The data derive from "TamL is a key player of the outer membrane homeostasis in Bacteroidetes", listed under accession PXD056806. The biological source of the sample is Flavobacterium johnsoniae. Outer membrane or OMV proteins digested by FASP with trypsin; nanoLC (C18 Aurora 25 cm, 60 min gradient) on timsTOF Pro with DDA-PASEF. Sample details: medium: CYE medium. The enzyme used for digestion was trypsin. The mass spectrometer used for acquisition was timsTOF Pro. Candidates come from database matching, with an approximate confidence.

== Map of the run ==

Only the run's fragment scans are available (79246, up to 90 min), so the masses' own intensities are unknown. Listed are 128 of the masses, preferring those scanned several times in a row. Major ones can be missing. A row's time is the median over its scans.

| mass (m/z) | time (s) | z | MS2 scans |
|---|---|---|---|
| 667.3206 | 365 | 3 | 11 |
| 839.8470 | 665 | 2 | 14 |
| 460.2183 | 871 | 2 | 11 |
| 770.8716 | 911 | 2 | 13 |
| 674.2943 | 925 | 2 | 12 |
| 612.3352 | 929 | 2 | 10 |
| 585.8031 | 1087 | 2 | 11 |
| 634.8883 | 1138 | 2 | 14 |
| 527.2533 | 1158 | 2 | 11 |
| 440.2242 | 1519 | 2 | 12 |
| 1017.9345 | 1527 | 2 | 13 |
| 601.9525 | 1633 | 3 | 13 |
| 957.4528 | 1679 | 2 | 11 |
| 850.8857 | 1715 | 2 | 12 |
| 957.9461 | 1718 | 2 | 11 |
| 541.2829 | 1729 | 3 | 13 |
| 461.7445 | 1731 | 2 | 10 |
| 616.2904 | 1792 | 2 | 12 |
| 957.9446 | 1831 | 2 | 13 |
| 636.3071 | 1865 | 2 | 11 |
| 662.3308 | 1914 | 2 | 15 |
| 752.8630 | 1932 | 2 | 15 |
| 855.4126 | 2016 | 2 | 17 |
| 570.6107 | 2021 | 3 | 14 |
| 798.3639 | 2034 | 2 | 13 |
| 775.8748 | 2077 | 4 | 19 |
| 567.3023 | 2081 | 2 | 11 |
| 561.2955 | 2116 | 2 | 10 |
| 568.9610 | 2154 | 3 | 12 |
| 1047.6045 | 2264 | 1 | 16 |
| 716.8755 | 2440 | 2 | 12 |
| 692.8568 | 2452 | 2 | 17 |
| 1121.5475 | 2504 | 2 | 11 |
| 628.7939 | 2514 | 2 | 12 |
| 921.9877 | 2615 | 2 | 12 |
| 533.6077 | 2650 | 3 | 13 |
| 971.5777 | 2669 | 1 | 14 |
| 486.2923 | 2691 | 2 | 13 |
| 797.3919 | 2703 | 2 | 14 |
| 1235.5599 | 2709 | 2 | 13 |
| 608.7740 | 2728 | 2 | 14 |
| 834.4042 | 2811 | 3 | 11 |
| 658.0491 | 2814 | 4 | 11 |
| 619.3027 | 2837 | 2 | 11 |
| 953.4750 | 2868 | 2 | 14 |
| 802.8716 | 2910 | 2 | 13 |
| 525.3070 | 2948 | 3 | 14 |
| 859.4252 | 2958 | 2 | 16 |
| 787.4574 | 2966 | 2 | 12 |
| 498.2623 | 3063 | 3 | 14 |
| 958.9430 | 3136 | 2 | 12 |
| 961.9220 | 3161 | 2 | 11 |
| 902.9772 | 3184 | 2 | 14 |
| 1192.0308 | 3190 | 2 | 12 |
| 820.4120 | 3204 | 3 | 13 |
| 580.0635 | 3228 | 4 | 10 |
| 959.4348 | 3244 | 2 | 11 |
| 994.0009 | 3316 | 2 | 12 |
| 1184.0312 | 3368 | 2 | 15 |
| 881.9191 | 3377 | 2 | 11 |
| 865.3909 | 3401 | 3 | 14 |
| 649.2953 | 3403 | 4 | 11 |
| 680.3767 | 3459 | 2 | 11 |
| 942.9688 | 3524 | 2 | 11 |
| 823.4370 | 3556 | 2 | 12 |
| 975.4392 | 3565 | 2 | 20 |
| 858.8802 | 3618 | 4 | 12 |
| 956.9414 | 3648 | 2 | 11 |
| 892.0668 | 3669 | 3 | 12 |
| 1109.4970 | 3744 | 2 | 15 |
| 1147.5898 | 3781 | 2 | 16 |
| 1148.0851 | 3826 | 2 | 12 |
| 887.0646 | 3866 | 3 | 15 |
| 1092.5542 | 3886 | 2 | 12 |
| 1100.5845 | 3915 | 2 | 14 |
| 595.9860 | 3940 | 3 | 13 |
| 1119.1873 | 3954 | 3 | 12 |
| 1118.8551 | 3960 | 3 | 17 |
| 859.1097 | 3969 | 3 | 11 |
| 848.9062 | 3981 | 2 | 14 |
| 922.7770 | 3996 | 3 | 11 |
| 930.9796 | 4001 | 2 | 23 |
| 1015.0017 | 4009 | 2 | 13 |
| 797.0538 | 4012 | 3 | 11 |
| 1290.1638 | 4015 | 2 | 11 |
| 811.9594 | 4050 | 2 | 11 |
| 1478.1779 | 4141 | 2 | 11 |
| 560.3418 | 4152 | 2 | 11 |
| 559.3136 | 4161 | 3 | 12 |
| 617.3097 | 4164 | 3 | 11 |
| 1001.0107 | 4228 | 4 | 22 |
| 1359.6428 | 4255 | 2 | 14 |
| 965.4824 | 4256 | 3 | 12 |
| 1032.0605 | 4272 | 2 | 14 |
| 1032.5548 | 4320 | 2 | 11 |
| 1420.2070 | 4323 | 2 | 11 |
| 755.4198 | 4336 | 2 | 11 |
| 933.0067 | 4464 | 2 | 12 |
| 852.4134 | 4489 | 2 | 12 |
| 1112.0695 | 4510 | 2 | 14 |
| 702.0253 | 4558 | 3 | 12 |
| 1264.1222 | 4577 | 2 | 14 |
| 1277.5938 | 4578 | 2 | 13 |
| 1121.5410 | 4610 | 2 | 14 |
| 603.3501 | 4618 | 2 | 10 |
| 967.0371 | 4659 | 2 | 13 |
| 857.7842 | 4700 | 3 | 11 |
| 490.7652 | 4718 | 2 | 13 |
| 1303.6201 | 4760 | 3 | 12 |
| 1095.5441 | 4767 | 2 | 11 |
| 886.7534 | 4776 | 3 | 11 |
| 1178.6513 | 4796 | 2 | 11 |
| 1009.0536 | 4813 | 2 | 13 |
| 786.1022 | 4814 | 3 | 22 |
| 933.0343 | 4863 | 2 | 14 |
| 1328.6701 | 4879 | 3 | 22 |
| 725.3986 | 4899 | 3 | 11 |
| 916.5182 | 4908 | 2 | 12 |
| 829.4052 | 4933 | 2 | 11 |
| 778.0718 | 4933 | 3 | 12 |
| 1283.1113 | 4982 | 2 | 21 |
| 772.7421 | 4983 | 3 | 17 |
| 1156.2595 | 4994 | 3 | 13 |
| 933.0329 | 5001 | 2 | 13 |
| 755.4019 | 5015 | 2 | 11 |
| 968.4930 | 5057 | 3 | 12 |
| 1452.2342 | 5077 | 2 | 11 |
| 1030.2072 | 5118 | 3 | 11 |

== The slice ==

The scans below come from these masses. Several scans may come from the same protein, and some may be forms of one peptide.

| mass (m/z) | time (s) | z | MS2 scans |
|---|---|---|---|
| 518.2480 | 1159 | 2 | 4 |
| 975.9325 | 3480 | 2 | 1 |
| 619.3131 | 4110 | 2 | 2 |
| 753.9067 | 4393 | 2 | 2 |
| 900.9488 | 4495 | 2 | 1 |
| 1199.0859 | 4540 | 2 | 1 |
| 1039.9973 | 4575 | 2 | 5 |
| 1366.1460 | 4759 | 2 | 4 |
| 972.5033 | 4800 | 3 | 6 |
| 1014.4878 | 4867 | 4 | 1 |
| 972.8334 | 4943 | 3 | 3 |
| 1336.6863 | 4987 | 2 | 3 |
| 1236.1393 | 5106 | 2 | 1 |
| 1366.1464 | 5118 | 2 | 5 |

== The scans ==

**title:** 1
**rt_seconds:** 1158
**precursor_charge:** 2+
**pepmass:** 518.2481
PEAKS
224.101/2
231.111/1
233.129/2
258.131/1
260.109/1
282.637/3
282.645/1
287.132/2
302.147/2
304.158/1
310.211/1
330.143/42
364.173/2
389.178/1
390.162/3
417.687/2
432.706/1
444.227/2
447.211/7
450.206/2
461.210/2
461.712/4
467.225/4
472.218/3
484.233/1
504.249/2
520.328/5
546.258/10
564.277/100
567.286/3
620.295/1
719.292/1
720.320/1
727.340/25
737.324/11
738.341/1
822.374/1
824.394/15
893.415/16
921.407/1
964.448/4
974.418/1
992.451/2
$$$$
Peptide candidates:
#1 AAS[Dehydrated]PYPYER (90%)
From: SusC-like TonB-dependent receptor (Fjoh_0403, A5FMY7)
Fragment ions: 304.16: y2 | 467.23: y3 | 564.28: y4 | 282.65: y4++ | 727.34: y5 | 364.17: y5++ | 824.39: y6 | 893.42: y7 | 447.21: y7++ | 964.45: y8 | 472.22: b5 | 287.13: y2-NH3 | 444.23: a5 | 330.14: internal-S[Dehydrated]PY

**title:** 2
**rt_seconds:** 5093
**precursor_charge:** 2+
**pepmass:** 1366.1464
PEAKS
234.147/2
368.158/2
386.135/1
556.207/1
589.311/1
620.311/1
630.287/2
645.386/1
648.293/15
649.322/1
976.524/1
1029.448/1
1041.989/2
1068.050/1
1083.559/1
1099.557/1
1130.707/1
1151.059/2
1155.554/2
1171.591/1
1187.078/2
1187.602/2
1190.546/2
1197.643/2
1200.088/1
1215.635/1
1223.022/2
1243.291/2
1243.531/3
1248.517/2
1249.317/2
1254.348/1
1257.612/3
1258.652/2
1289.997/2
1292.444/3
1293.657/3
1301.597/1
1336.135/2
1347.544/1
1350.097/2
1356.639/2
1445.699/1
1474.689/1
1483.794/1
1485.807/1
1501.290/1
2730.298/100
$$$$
Peptide candidates:
#1 DAFSNLPADDN[Deamidated]SLISSSVSGSWVFSK (40%)
#2 DAFSN[Deamidated]LPADDNSLISSSVSGSWVFSK (10%)
Positional isomers that this scan does not fully resolve.
From: SusC-like TonB-dependent receptor (Fjoh_0403, A5FMY7), if the peptide is right
Fragment ions (best match): 234.15: y2 | 1083.56: y10 | 1257.61: y12 | 1483.79: y14 | 1248.52: b12 | 1474.69: b14 | 630.29: b6-H2O

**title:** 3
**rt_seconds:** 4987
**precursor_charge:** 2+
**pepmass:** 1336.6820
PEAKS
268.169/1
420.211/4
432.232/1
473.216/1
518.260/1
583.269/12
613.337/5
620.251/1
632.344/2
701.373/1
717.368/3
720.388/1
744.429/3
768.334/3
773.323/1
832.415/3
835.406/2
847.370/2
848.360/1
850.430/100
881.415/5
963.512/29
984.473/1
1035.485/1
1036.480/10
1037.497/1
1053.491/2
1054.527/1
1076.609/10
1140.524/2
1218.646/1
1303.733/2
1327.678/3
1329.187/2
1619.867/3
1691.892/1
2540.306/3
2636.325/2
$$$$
Peptide candidates:
#1 NTYFNQITASTQGGLIIPGIYSLSN (90%)
From: SusC-like TonB-dependent receptor (Fjoh_0403, A5FMY7)
Fragment ions: 420.21: y4 | 583.27: y5 | 850.43: y8 | 963.51: y9 | 1076.61: y10 | 1303.73: y13 | 1619.87: y16 | 768.33: b6 | 881.42: b7 | 1053.49: b9 | 1140.52: b10 | 2540.31: b24 | 832.42: y8-H2O | 1035.49: b9-H2O | 1036.48: b9-NH3 | 1327.68: precursor-H2O++ | 518.26: internal-PGIYS

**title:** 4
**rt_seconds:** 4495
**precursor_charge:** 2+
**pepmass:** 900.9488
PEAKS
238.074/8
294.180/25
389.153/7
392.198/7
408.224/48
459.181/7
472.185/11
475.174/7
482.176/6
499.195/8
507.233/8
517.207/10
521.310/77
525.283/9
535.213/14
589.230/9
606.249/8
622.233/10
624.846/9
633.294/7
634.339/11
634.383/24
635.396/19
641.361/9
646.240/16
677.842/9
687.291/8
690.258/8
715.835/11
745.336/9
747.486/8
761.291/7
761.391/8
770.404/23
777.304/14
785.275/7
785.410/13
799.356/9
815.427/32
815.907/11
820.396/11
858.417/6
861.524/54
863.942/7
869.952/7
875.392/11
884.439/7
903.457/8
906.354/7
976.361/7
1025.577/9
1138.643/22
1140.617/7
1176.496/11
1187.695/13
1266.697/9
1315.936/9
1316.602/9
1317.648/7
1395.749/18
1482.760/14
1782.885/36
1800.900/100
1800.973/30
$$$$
Peptide candidates:
#1 GNFSEQNYNLLLNFK (99%)
From: SusC-like TonB-dependent receptor (Fjoh_0403, A5FMY7)
Fragment ions: 294.18: y2 | 408.22: y3 | 521.31: y4 | 634.38: y5 | 747.49: y6 | 861.52: y7 | 1138.64: y9 | 1266.70: y10 | 1395.75: y11 | 1482.76: y12 | 815.43: y13++ | 535.21: b5 | 777.30: b7 | 863.94: y14-NH3++ | 389.15: b4-NH3 | 517.21: b5-H2O | 646.24: b6-NH3 | 1800.90: precursor

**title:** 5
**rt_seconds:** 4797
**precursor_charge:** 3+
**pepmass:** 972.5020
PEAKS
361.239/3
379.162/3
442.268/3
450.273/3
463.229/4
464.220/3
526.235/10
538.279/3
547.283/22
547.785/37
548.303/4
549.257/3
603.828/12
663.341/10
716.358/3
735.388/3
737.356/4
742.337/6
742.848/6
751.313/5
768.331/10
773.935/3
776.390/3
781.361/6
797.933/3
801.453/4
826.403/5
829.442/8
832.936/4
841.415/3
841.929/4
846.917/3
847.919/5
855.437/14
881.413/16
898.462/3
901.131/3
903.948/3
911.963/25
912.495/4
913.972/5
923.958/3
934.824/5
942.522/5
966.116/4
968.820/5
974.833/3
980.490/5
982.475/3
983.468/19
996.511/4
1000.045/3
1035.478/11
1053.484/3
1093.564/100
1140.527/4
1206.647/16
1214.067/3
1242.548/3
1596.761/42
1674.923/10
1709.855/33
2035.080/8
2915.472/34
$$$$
Relative to scan 3, the neutral mass is about 243.13 Da heavier. Recurring here: scan 3's b6, b7, b9 and b10. Shifted by that mass: scan 3's y4 to 663.34 (y6 here), y5 to 826.40 (y7 here), y8 to 1093.56 (y10 here), y9 to 1206.65 (y11 here).
Peptide candidates:
#1 NTYFNQITASTQGGLIIPGIYSLSNSR (99%)
From: SusC-like TonB-dependent receptor (Fjoh_0403, A5FMY7)
Fragment ions: 463.23: y4 | 663.34: y6 | 826.40: y7 | 996.51: y9 | 1093.56: y10 | 547.28: y10++ | 1206.65: y11 | 603.83: y11++ | 773.94: y15++ | 1674.92: y16 | 2035.08: y20 | 379.16: b3 | 526.24: b4 | 768.33: b6 | 881.41: b7 | 982.48: b8 | 1053.48: b9 | 1140.53: b10 | 1596.76: b15 | 1709.86: b16 | 538.28: y10-H2O++ | 829.44: y16-NH3++ | 751.31: b6-NH3 | 1035.48: b9-H2O | 2915.47: precursor

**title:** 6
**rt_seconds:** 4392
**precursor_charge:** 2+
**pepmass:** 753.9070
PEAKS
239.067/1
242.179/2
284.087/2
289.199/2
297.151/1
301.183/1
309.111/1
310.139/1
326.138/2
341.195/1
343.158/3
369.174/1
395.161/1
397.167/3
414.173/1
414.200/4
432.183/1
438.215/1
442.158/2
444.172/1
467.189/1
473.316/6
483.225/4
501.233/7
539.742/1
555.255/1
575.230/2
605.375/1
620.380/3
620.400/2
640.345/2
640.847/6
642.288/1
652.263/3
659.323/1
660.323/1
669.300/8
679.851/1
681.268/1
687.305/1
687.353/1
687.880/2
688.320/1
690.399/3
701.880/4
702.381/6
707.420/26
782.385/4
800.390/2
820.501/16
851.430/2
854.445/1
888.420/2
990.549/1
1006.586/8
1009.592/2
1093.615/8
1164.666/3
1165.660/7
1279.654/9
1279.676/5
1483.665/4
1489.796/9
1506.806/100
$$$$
Peptide candidates:
#1 NIDASWLSFGKLR (99%)
From: SusC-like TonB-dependent receptor (Fjoh_0403, A5FMY7)
Fragment ions: 473.32: y4 | 620.38: y5 | 707.42: y6 | 820.50: y7 | 1006.59: y8 | 1093.62: y9 | 1164.67: y10 | 1279.68: y11 | 640.35: y11++ | 343.16: b3 | 414.20: b4 | 501.23: b5 | 687.31: b6 | 800.39: b7 | 690.40: y6-NH3 | 687.88: y12-H2O++ | 326.14: b3-NH3 | 397.17: b4-NH3 | 483.23: b5-H2O | 669.30: b6-H2O | 782.39: b7-H2O | 1506.81: precursor

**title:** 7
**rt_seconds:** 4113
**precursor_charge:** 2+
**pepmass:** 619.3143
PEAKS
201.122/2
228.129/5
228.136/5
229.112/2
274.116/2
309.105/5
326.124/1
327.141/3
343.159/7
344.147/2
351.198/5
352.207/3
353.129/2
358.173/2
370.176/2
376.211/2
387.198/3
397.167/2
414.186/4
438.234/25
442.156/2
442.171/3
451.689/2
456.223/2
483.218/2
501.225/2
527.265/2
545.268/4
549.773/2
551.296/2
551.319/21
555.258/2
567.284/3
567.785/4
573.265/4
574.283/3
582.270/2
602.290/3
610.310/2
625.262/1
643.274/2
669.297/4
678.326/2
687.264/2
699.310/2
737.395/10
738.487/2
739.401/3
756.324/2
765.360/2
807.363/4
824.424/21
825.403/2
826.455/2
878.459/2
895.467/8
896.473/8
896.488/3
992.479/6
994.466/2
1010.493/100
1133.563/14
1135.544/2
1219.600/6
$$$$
Compared with scan 6, the neutral mass is about 269.19 Da lighter. Shared peaks include that scan's b3 and b5. Moved by the same mass: that scan's y5 to 351.20 (y3 here), y6 to 438.23 (y4 here), y7 to 551.32 (y5 here), y8 to 737.40 (y6 here), y9 to 824.42 (y7 here).
Peptide candidates:
#1 NIDASWLSFGK (99%)
From: SusC-like TonB-dependent receptor (Fjoh_0403, A5FMY7)
Fragment ions: 351.20: y3 | 438.23: y4 | 551.32: y5 | 737.40: y6 | 824.42: y7 | 895.47: y8 | 1010.49: y9 | 228.14: b2 | 343.16: b3 | 501.23: b5 | 992.48: y9-H2O | 397.17: b4-NH3 | 483.22: b5-H2O | 669.30: b6-H2O | 610.31: precursor-H2O++ | 201.12: internal-LS | 274.12: internal-SW | 896.47: y8 13C

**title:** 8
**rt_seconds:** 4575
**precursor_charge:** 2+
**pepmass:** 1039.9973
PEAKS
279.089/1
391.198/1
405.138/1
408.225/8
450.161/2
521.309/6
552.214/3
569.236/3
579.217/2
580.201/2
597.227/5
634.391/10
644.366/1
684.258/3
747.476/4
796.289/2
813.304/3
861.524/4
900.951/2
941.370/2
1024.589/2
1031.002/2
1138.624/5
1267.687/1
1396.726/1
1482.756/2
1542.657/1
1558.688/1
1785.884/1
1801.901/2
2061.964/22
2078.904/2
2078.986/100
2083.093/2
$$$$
Compared with scan 4, this peptide measures about 278.10 Da heavier. The peaks in common include scan 4's y3, y4, y5, y6, y7, y9 and y12. Moved by the same mass: that scan's b5 to 813.30 (b7 here).
Peptide candidates:
#1 YN[Deamidated]GNFSEQNYNLLLNFK (95%)
From: SusC-like TonB-dependent receptor (Fjoh_0403, A5FMY7)
Fragment ions: 408.23: y3 | 521.31: y4 | 634.39: y5 | 747.48: y6 | 861.52: y7 | 1024.59: y8 | 1138.62: y9 | 1482.76: y12 | 900.95: y15++ | 450.16: b4 | 597.23: b5 | 684.26: b6 | 813.30: b7 | 941.37: b8 | 1558.69: b13 | 391.20: y3-NH3 | 579.22: b5-H2O | 580.20: b5-NH3 | 796.29: b7-NH3 | 569.24: a5 | 1031.00: precursor-H2O++ | 2078.99: precursor

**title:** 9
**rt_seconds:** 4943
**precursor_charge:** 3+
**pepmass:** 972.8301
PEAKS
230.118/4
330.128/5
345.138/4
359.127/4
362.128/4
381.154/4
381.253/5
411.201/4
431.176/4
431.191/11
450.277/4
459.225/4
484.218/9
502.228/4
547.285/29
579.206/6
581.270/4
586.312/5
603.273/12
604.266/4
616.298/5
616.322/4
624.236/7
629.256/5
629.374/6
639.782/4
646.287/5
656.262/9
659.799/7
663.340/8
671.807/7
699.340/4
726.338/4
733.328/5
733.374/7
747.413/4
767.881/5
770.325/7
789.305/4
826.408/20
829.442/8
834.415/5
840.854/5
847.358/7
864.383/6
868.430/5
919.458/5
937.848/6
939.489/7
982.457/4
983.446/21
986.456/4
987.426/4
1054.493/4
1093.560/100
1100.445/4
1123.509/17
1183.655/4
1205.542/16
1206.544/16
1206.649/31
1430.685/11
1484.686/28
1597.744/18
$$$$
Relative to scan 5, this peptide measures about 0.98 Da heavier. Recurring here: scan 5's y6, y7, y10, y10++ and y11. Moved by the same mass: scan 5's b8 to 983.45, b15 to 1597.74.
Peptide candidates:
#1 N[Deamidated]TYFNQITASTQGGLIIPGIYSLSNSR (65%)
#2 NTYFN[Deamidated]QITASTQGGLIIPGIYSLSNSR (15%)
Positional isomers that this scan does not fully resolve.
From: SusC-like TonB-dependent receptor (Fjoh_0403, A5FMY7), if the peptide is right
Fragment ions (best match): 663.34: y6 | 826.41: y7 | 939.49: y8 | 1093.56: y10 | 547.29: y10++ | 1206.65: y11 | 983.45: b8 | 1054.49: b9 | 1597.74: b15 | 829.44: y16-NH3++ | 624.24: b5-NH3 | 864.38: b7-H2O | 1123.51: b10-H2O | 381.25: internal-IIPG

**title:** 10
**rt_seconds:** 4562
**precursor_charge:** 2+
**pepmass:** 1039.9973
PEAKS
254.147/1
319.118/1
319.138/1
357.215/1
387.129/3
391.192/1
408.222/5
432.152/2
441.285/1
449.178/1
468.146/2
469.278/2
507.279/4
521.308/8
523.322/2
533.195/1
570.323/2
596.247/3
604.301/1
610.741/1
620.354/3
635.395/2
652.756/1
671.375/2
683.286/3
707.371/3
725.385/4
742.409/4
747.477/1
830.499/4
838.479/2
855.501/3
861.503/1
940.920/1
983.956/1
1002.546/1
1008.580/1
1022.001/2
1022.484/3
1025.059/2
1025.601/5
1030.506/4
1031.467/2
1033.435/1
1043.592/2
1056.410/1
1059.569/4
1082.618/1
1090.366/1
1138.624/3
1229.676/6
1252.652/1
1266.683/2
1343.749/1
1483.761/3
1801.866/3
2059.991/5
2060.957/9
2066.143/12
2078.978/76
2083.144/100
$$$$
Peptide candidates:
#1 YNGNFSEQ[Deamidated]NYNLLLNFK (40%)
#2 YNGNFSEQNYNLLLNFK as its M+1 isotope (25%)
Deamidation and a 13C precursor both add about 1 Da.
From: SusC-like TonB-dependent receptor (Fjoh_0403, A5FMY7), if the peptide is right
Fragment ions (best match): 408.22: y3 | 521.31: y4 | 747.48: y6 | 861.50: y7 | 1138.62: y9 | 1483.76: y12 | 1801.87: y15 | 449.18: b4 | 596.25: b5 | 683.29: b6 | 391.19: y3-NH3 | 432.15: b4-NH3 | 1031.47: precursor-NH3++ | 2078.98: precursor

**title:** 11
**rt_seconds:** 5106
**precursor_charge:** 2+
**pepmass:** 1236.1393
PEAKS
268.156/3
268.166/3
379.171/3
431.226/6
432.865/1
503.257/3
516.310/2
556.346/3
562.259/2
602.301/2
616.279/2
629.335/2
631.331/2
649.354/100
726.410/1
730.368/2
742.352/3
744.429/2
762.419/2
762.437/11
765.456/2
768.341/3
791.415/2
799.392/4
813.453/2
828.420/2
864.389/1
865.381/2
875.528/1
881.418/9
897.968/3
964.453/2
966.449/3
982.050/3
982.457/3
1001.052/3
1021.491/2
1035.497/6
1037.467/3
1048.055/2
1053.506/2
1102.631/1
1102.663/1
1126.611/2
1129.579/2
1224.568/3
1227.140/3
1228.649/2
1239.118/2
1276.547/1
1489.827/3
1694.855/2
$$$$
Compared with scan 3, this peptide measures about 201.09 Da lighter. The peaks in common include scan 3's b6, b7 and b9. Shifted by that mass: scan 3's y8 to 649.35 (y6 here), y9 to 762.44 (y7 here), y10 to 875.53 (y8 here), y13 to 1102.66 (y11 here).
Peptide candidates:
#1 NTYFNQITASTQGGLIIPGIYSL (90%)
From: SusC-like TonB-dependent receptor (Fjoh_0403, A5FMY7)
Fragment ions: 649.35: y6 | 762.44: y7 | 875.53: y8 | 1102.66: y11 | 1489.83: y15 | 768.34: b6 | 881.42: b7 | 982.46: b8 | 1053.51: b9 | 744.43: y7-H2O | 864.39: b7-NH3 | 964.45: b8-H2O | 1035.50: b9-H2O | 1224.57: b11-NH3 | 1227.14: precursor-H2O++ | 268.17: internal-IPG

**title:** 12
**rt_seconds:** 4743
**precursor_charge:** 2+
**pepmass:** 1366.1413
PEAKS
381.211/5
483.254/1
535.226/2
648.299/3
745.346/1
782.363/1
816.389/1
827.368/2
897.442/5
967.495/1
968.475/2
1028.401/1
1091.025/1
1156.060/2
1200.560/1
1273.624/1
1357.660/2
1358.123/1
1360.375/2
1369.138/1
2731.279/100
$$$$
Peptide candidates:
#1 DAFSNLPADDN[Deamidated]SLISSSVSGSWVFSK (45%)
From: SusC-like TonB-dependent receptor (Fjoh_0403, A5FMY7), if the peptide is right
Fragment ions: 381.21: y3 | 897.44: y8 | 1156.06: y22++ | 648.30: b6 | 745.35: b7 | 816.39: b8 | 2731.28: precursor

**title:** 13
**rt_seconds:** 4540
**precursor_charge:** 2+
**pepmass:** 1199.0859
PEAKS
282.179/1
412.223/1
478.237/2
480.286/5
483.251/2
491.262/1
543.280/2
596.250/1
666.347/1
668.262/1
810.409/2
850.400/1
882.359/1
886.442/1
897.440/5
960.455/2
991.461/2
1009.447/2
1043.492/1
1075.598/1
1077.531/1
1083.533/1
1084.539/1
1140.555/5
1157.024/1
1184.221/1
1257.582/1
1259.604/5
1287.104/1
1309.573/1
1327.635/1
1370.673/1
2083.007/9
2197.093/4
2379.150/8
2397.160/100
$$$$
Peptide candidates:
#1 SNLPADDNSLISSSVSGSWVFSK (90%)
From: SusC-like TonB-dependent receptor (Fjoh_0403, A5FMY7)
Fragment ions: 480.29: y4 | 666.35: y5 | 810.41: y7 | 897.44: y8 | 1083.53: y10 | 1257.58: y12 | 1370.67: y13 | 2083.01: y20 | 412.22: b4 | 483.25: b5 | 1140.56: b11 | 1009.45: b10-H2O | 1084.54: y10 13C

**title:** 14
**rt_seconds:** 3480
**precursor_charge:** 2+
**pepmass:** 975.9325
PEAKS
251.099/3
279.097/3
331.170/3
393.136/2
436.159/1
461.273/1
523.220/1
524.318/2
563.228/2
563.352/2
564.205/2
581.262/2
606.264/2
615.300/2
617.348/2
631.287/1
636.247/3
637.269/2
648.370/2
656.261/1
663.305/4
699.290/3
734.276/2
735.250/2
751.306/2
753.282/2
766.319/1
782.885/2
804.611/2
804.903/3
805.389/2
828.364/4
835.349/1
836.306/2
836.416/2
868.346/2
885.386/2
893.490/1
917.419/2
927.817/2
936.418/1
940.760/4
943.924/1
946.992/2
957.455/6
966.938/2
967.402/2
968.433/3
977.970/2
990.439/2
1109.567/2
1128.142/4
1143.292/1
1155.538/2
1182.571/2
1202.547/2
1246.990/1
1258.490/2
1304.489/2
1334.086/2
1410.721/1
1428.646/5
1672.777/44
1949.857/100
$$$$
Peptide candidates:
#1 YDPFNNN[Deamidated]QM[Oxidation]YSVNSIK (35%)
#2 YDPFNNNQ[Deamidated]M[Oxidation]YSVNSIK (25%)
Positional isomers that this scan does not fully resolve.
From: SusC-like TonB-dependent receptor (Fjoh_0403, A5FMY7), if the peptide is right
Fragment ions (best match): 461.27: y4 | 1428.65: y12 | 1672.78: y14 | 279.10: b2 | 523.22: b4 | 637.27: b5 | 751.31: b6 | 1304.49: b10 | 828.36: y14-NH3++ | 885.39: y15-H2O++ | 734.28: b6-NH3 | 251.10: a2 | 966.94: precursor-H2O++

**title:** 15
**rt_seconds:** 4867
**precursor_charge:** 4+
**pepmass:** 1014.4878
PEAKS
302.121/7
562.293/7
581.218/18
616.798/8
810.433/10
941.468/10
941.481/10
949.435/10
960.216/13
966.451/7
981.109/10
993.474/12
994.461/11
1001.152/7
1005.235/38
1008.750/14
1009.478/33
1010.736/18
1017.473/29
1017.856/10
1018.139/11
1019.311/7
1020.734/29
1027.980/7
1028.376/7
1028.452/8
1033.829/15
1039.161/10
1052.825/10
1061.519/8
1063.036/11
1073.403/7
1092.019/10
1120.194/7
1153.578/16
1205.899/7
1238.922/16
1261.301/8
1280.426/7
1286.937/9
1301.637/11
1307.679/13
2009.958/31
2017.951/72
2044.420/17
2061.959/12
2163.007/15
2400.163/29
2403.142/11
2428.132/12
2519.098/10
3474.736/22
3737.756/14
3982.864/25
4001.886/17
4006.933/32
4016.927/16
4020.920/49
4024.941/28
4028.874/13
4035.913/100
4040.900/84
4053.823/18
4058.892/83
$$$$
Peptide candidates:
#1 GGYSESPLGTPALALVDTYTKYDPFNNNQMYSVNSIK (90%)
From: SusC-like TonB-dependent receptor (Fjoh_0403, A5FMY7)
Fragment ions: 810.43: y7 | 941.48: y8 | 2061.96: y17 | 2163.01: y18 | 3474.74: y31 | 581.22: b6 | 949.44: b10 | 1301.64: b14 | 1061.52: b21++ | 2400.16: b23 | 1028.45: b11-H2O

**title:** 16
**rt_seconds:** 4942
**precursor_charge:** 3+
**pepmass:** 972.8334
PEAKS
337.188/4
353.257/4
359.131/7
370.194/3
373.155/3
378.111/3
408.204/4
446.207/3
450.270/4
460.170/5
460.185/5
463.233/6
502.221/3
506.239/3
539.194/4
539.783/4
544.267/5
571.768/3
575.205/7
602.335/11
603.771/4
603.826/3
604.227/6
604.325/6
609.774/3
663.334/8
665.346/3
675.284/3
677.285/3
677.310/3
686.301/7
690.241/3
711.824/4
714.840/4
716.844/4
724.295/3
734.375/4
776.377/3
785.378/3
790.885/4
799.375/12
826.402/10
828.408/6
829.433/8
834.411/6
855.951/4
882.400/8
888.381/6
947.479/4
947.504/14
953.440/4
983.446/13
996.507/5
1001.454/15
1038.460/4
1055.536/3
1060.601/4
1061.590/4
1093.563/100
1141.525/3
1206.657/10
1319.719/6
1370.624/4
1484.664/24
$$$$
Peptide candidates:
#1 N[Deamidated]TYFNQITASTQGGLIIPGIYSLSNSR (35%)
#2 NTYFN[Deamidated]QITASTQGGLIIPGIYSLSNSR (30%)
#3 NTYFNQ[Deamidated]ITASTQGGLIIPGIYSLSNSR (25%)
Positional isomers that this scan does not fully resolve.
From: SusC-like TonB-dependent receptor (Fjoh_0403, A5FMY7)
Fragment ions (best match): 463.23: y4 | 663.33: y6 | 826.40: y7 | 996.51: y9 | 1093.56: y10 | 1206.66: y11 | 603.83: y11++ | 1319.72: y12 | 882.40: b7 | 983.45: b8 | 1141.53: b10 | 1370.62: b12 | 1484.66: b14 | 446.21: y4-NH3 | 829.43: y16-NH3++

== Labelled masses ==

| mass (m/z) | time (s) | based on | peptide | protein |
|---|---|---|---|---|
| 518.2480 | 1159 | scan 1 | AAS[Dehydrated]PYPYER | SusC-like TonB-dependent receptor (A5FMY7) |
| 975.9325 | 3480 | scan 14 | YDPFNNN[Deamidated]QM[Oxidation]YSVNSIK (only a guess) | SusC-like TonB-dependent receptor (A5FMY7), if the peptide is right |
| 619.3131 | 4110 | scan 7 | NIDASWLSFGK | SusC-like TonB-dependent receptor (A5FMY7) |
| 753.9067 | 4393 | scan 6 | NIDASWLSFGKLR | SusC-like TonB-dependent receptor (A5FMY7) |
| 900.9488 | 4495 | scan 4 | GNFSEQNYNLLLNFK | SusC-like TonB-dependent receptor (A5FMY7) |
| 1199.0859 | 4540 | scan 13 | SNLPADDNSLISSSVSGSWVFSK | SusC-like TonB-dependent receptor (A5FMY7) |
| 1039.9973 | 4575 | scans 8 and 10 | YN[Deamidated]GNFSEQNYNLLLNFK | SusC-like TonB-dependent receptor (A5FMY7) |
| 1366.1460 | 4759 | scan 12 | DAFSNLPADDN[Deamidated]SLISSSVSGSWVFSK (only a guess) | SusC-like TonB-dependent receptor (A5FMY7), if the peptide is right |
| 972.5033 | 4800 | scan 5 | NTYFNQITASTQGGLIIPGIYSLSNSR | SusC-like TonB-dependent receptor (A5FMY7) |
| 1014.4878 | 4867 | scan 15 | GGYSESPLGTPALALVDTYTKYDPFNNNQMYSVNSIK | SusC-like TonB-dependent receptor (A5FMY7) |
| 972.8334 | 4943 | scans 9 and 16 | N[Deamidated]TYFNQITASTQGGLIIPGIYSLSNSR (uncertain) | SusC-like TonB-dependent receptor (A5FMY7), if the peptide is right |
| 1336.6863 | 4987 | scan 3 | NTYFNQITASTQGGLIIPGIYSLSN | SusC-like TonB-dependent receptor (A5FMY7) |
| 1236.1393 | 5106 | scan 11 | NTYFNQITASTQGGLIIPGIYSL | SusC-like TonB-dependent receptor (A5FMY7) |
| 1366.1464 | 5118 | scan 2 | DAFSNLPADDN[Deamidated]SLISSSVSGSWVFSK (only a guess) | SusC-like TonB-dependent receptor (A5FMY7), if the peptide is right |

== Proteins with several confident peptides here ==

- Scans 1, 3, 4, 5, 6, 7, 8, 11, 13, 15 and 16: 10 peptides of SusC-like TonB-dependent receptor (Fjoh_0403, A5FMY7). These scans cover residues 557-573, 592-627 and 660-732 of its 1083 residues. Scans 2, 9, 10, 12 and 14 may belong here too.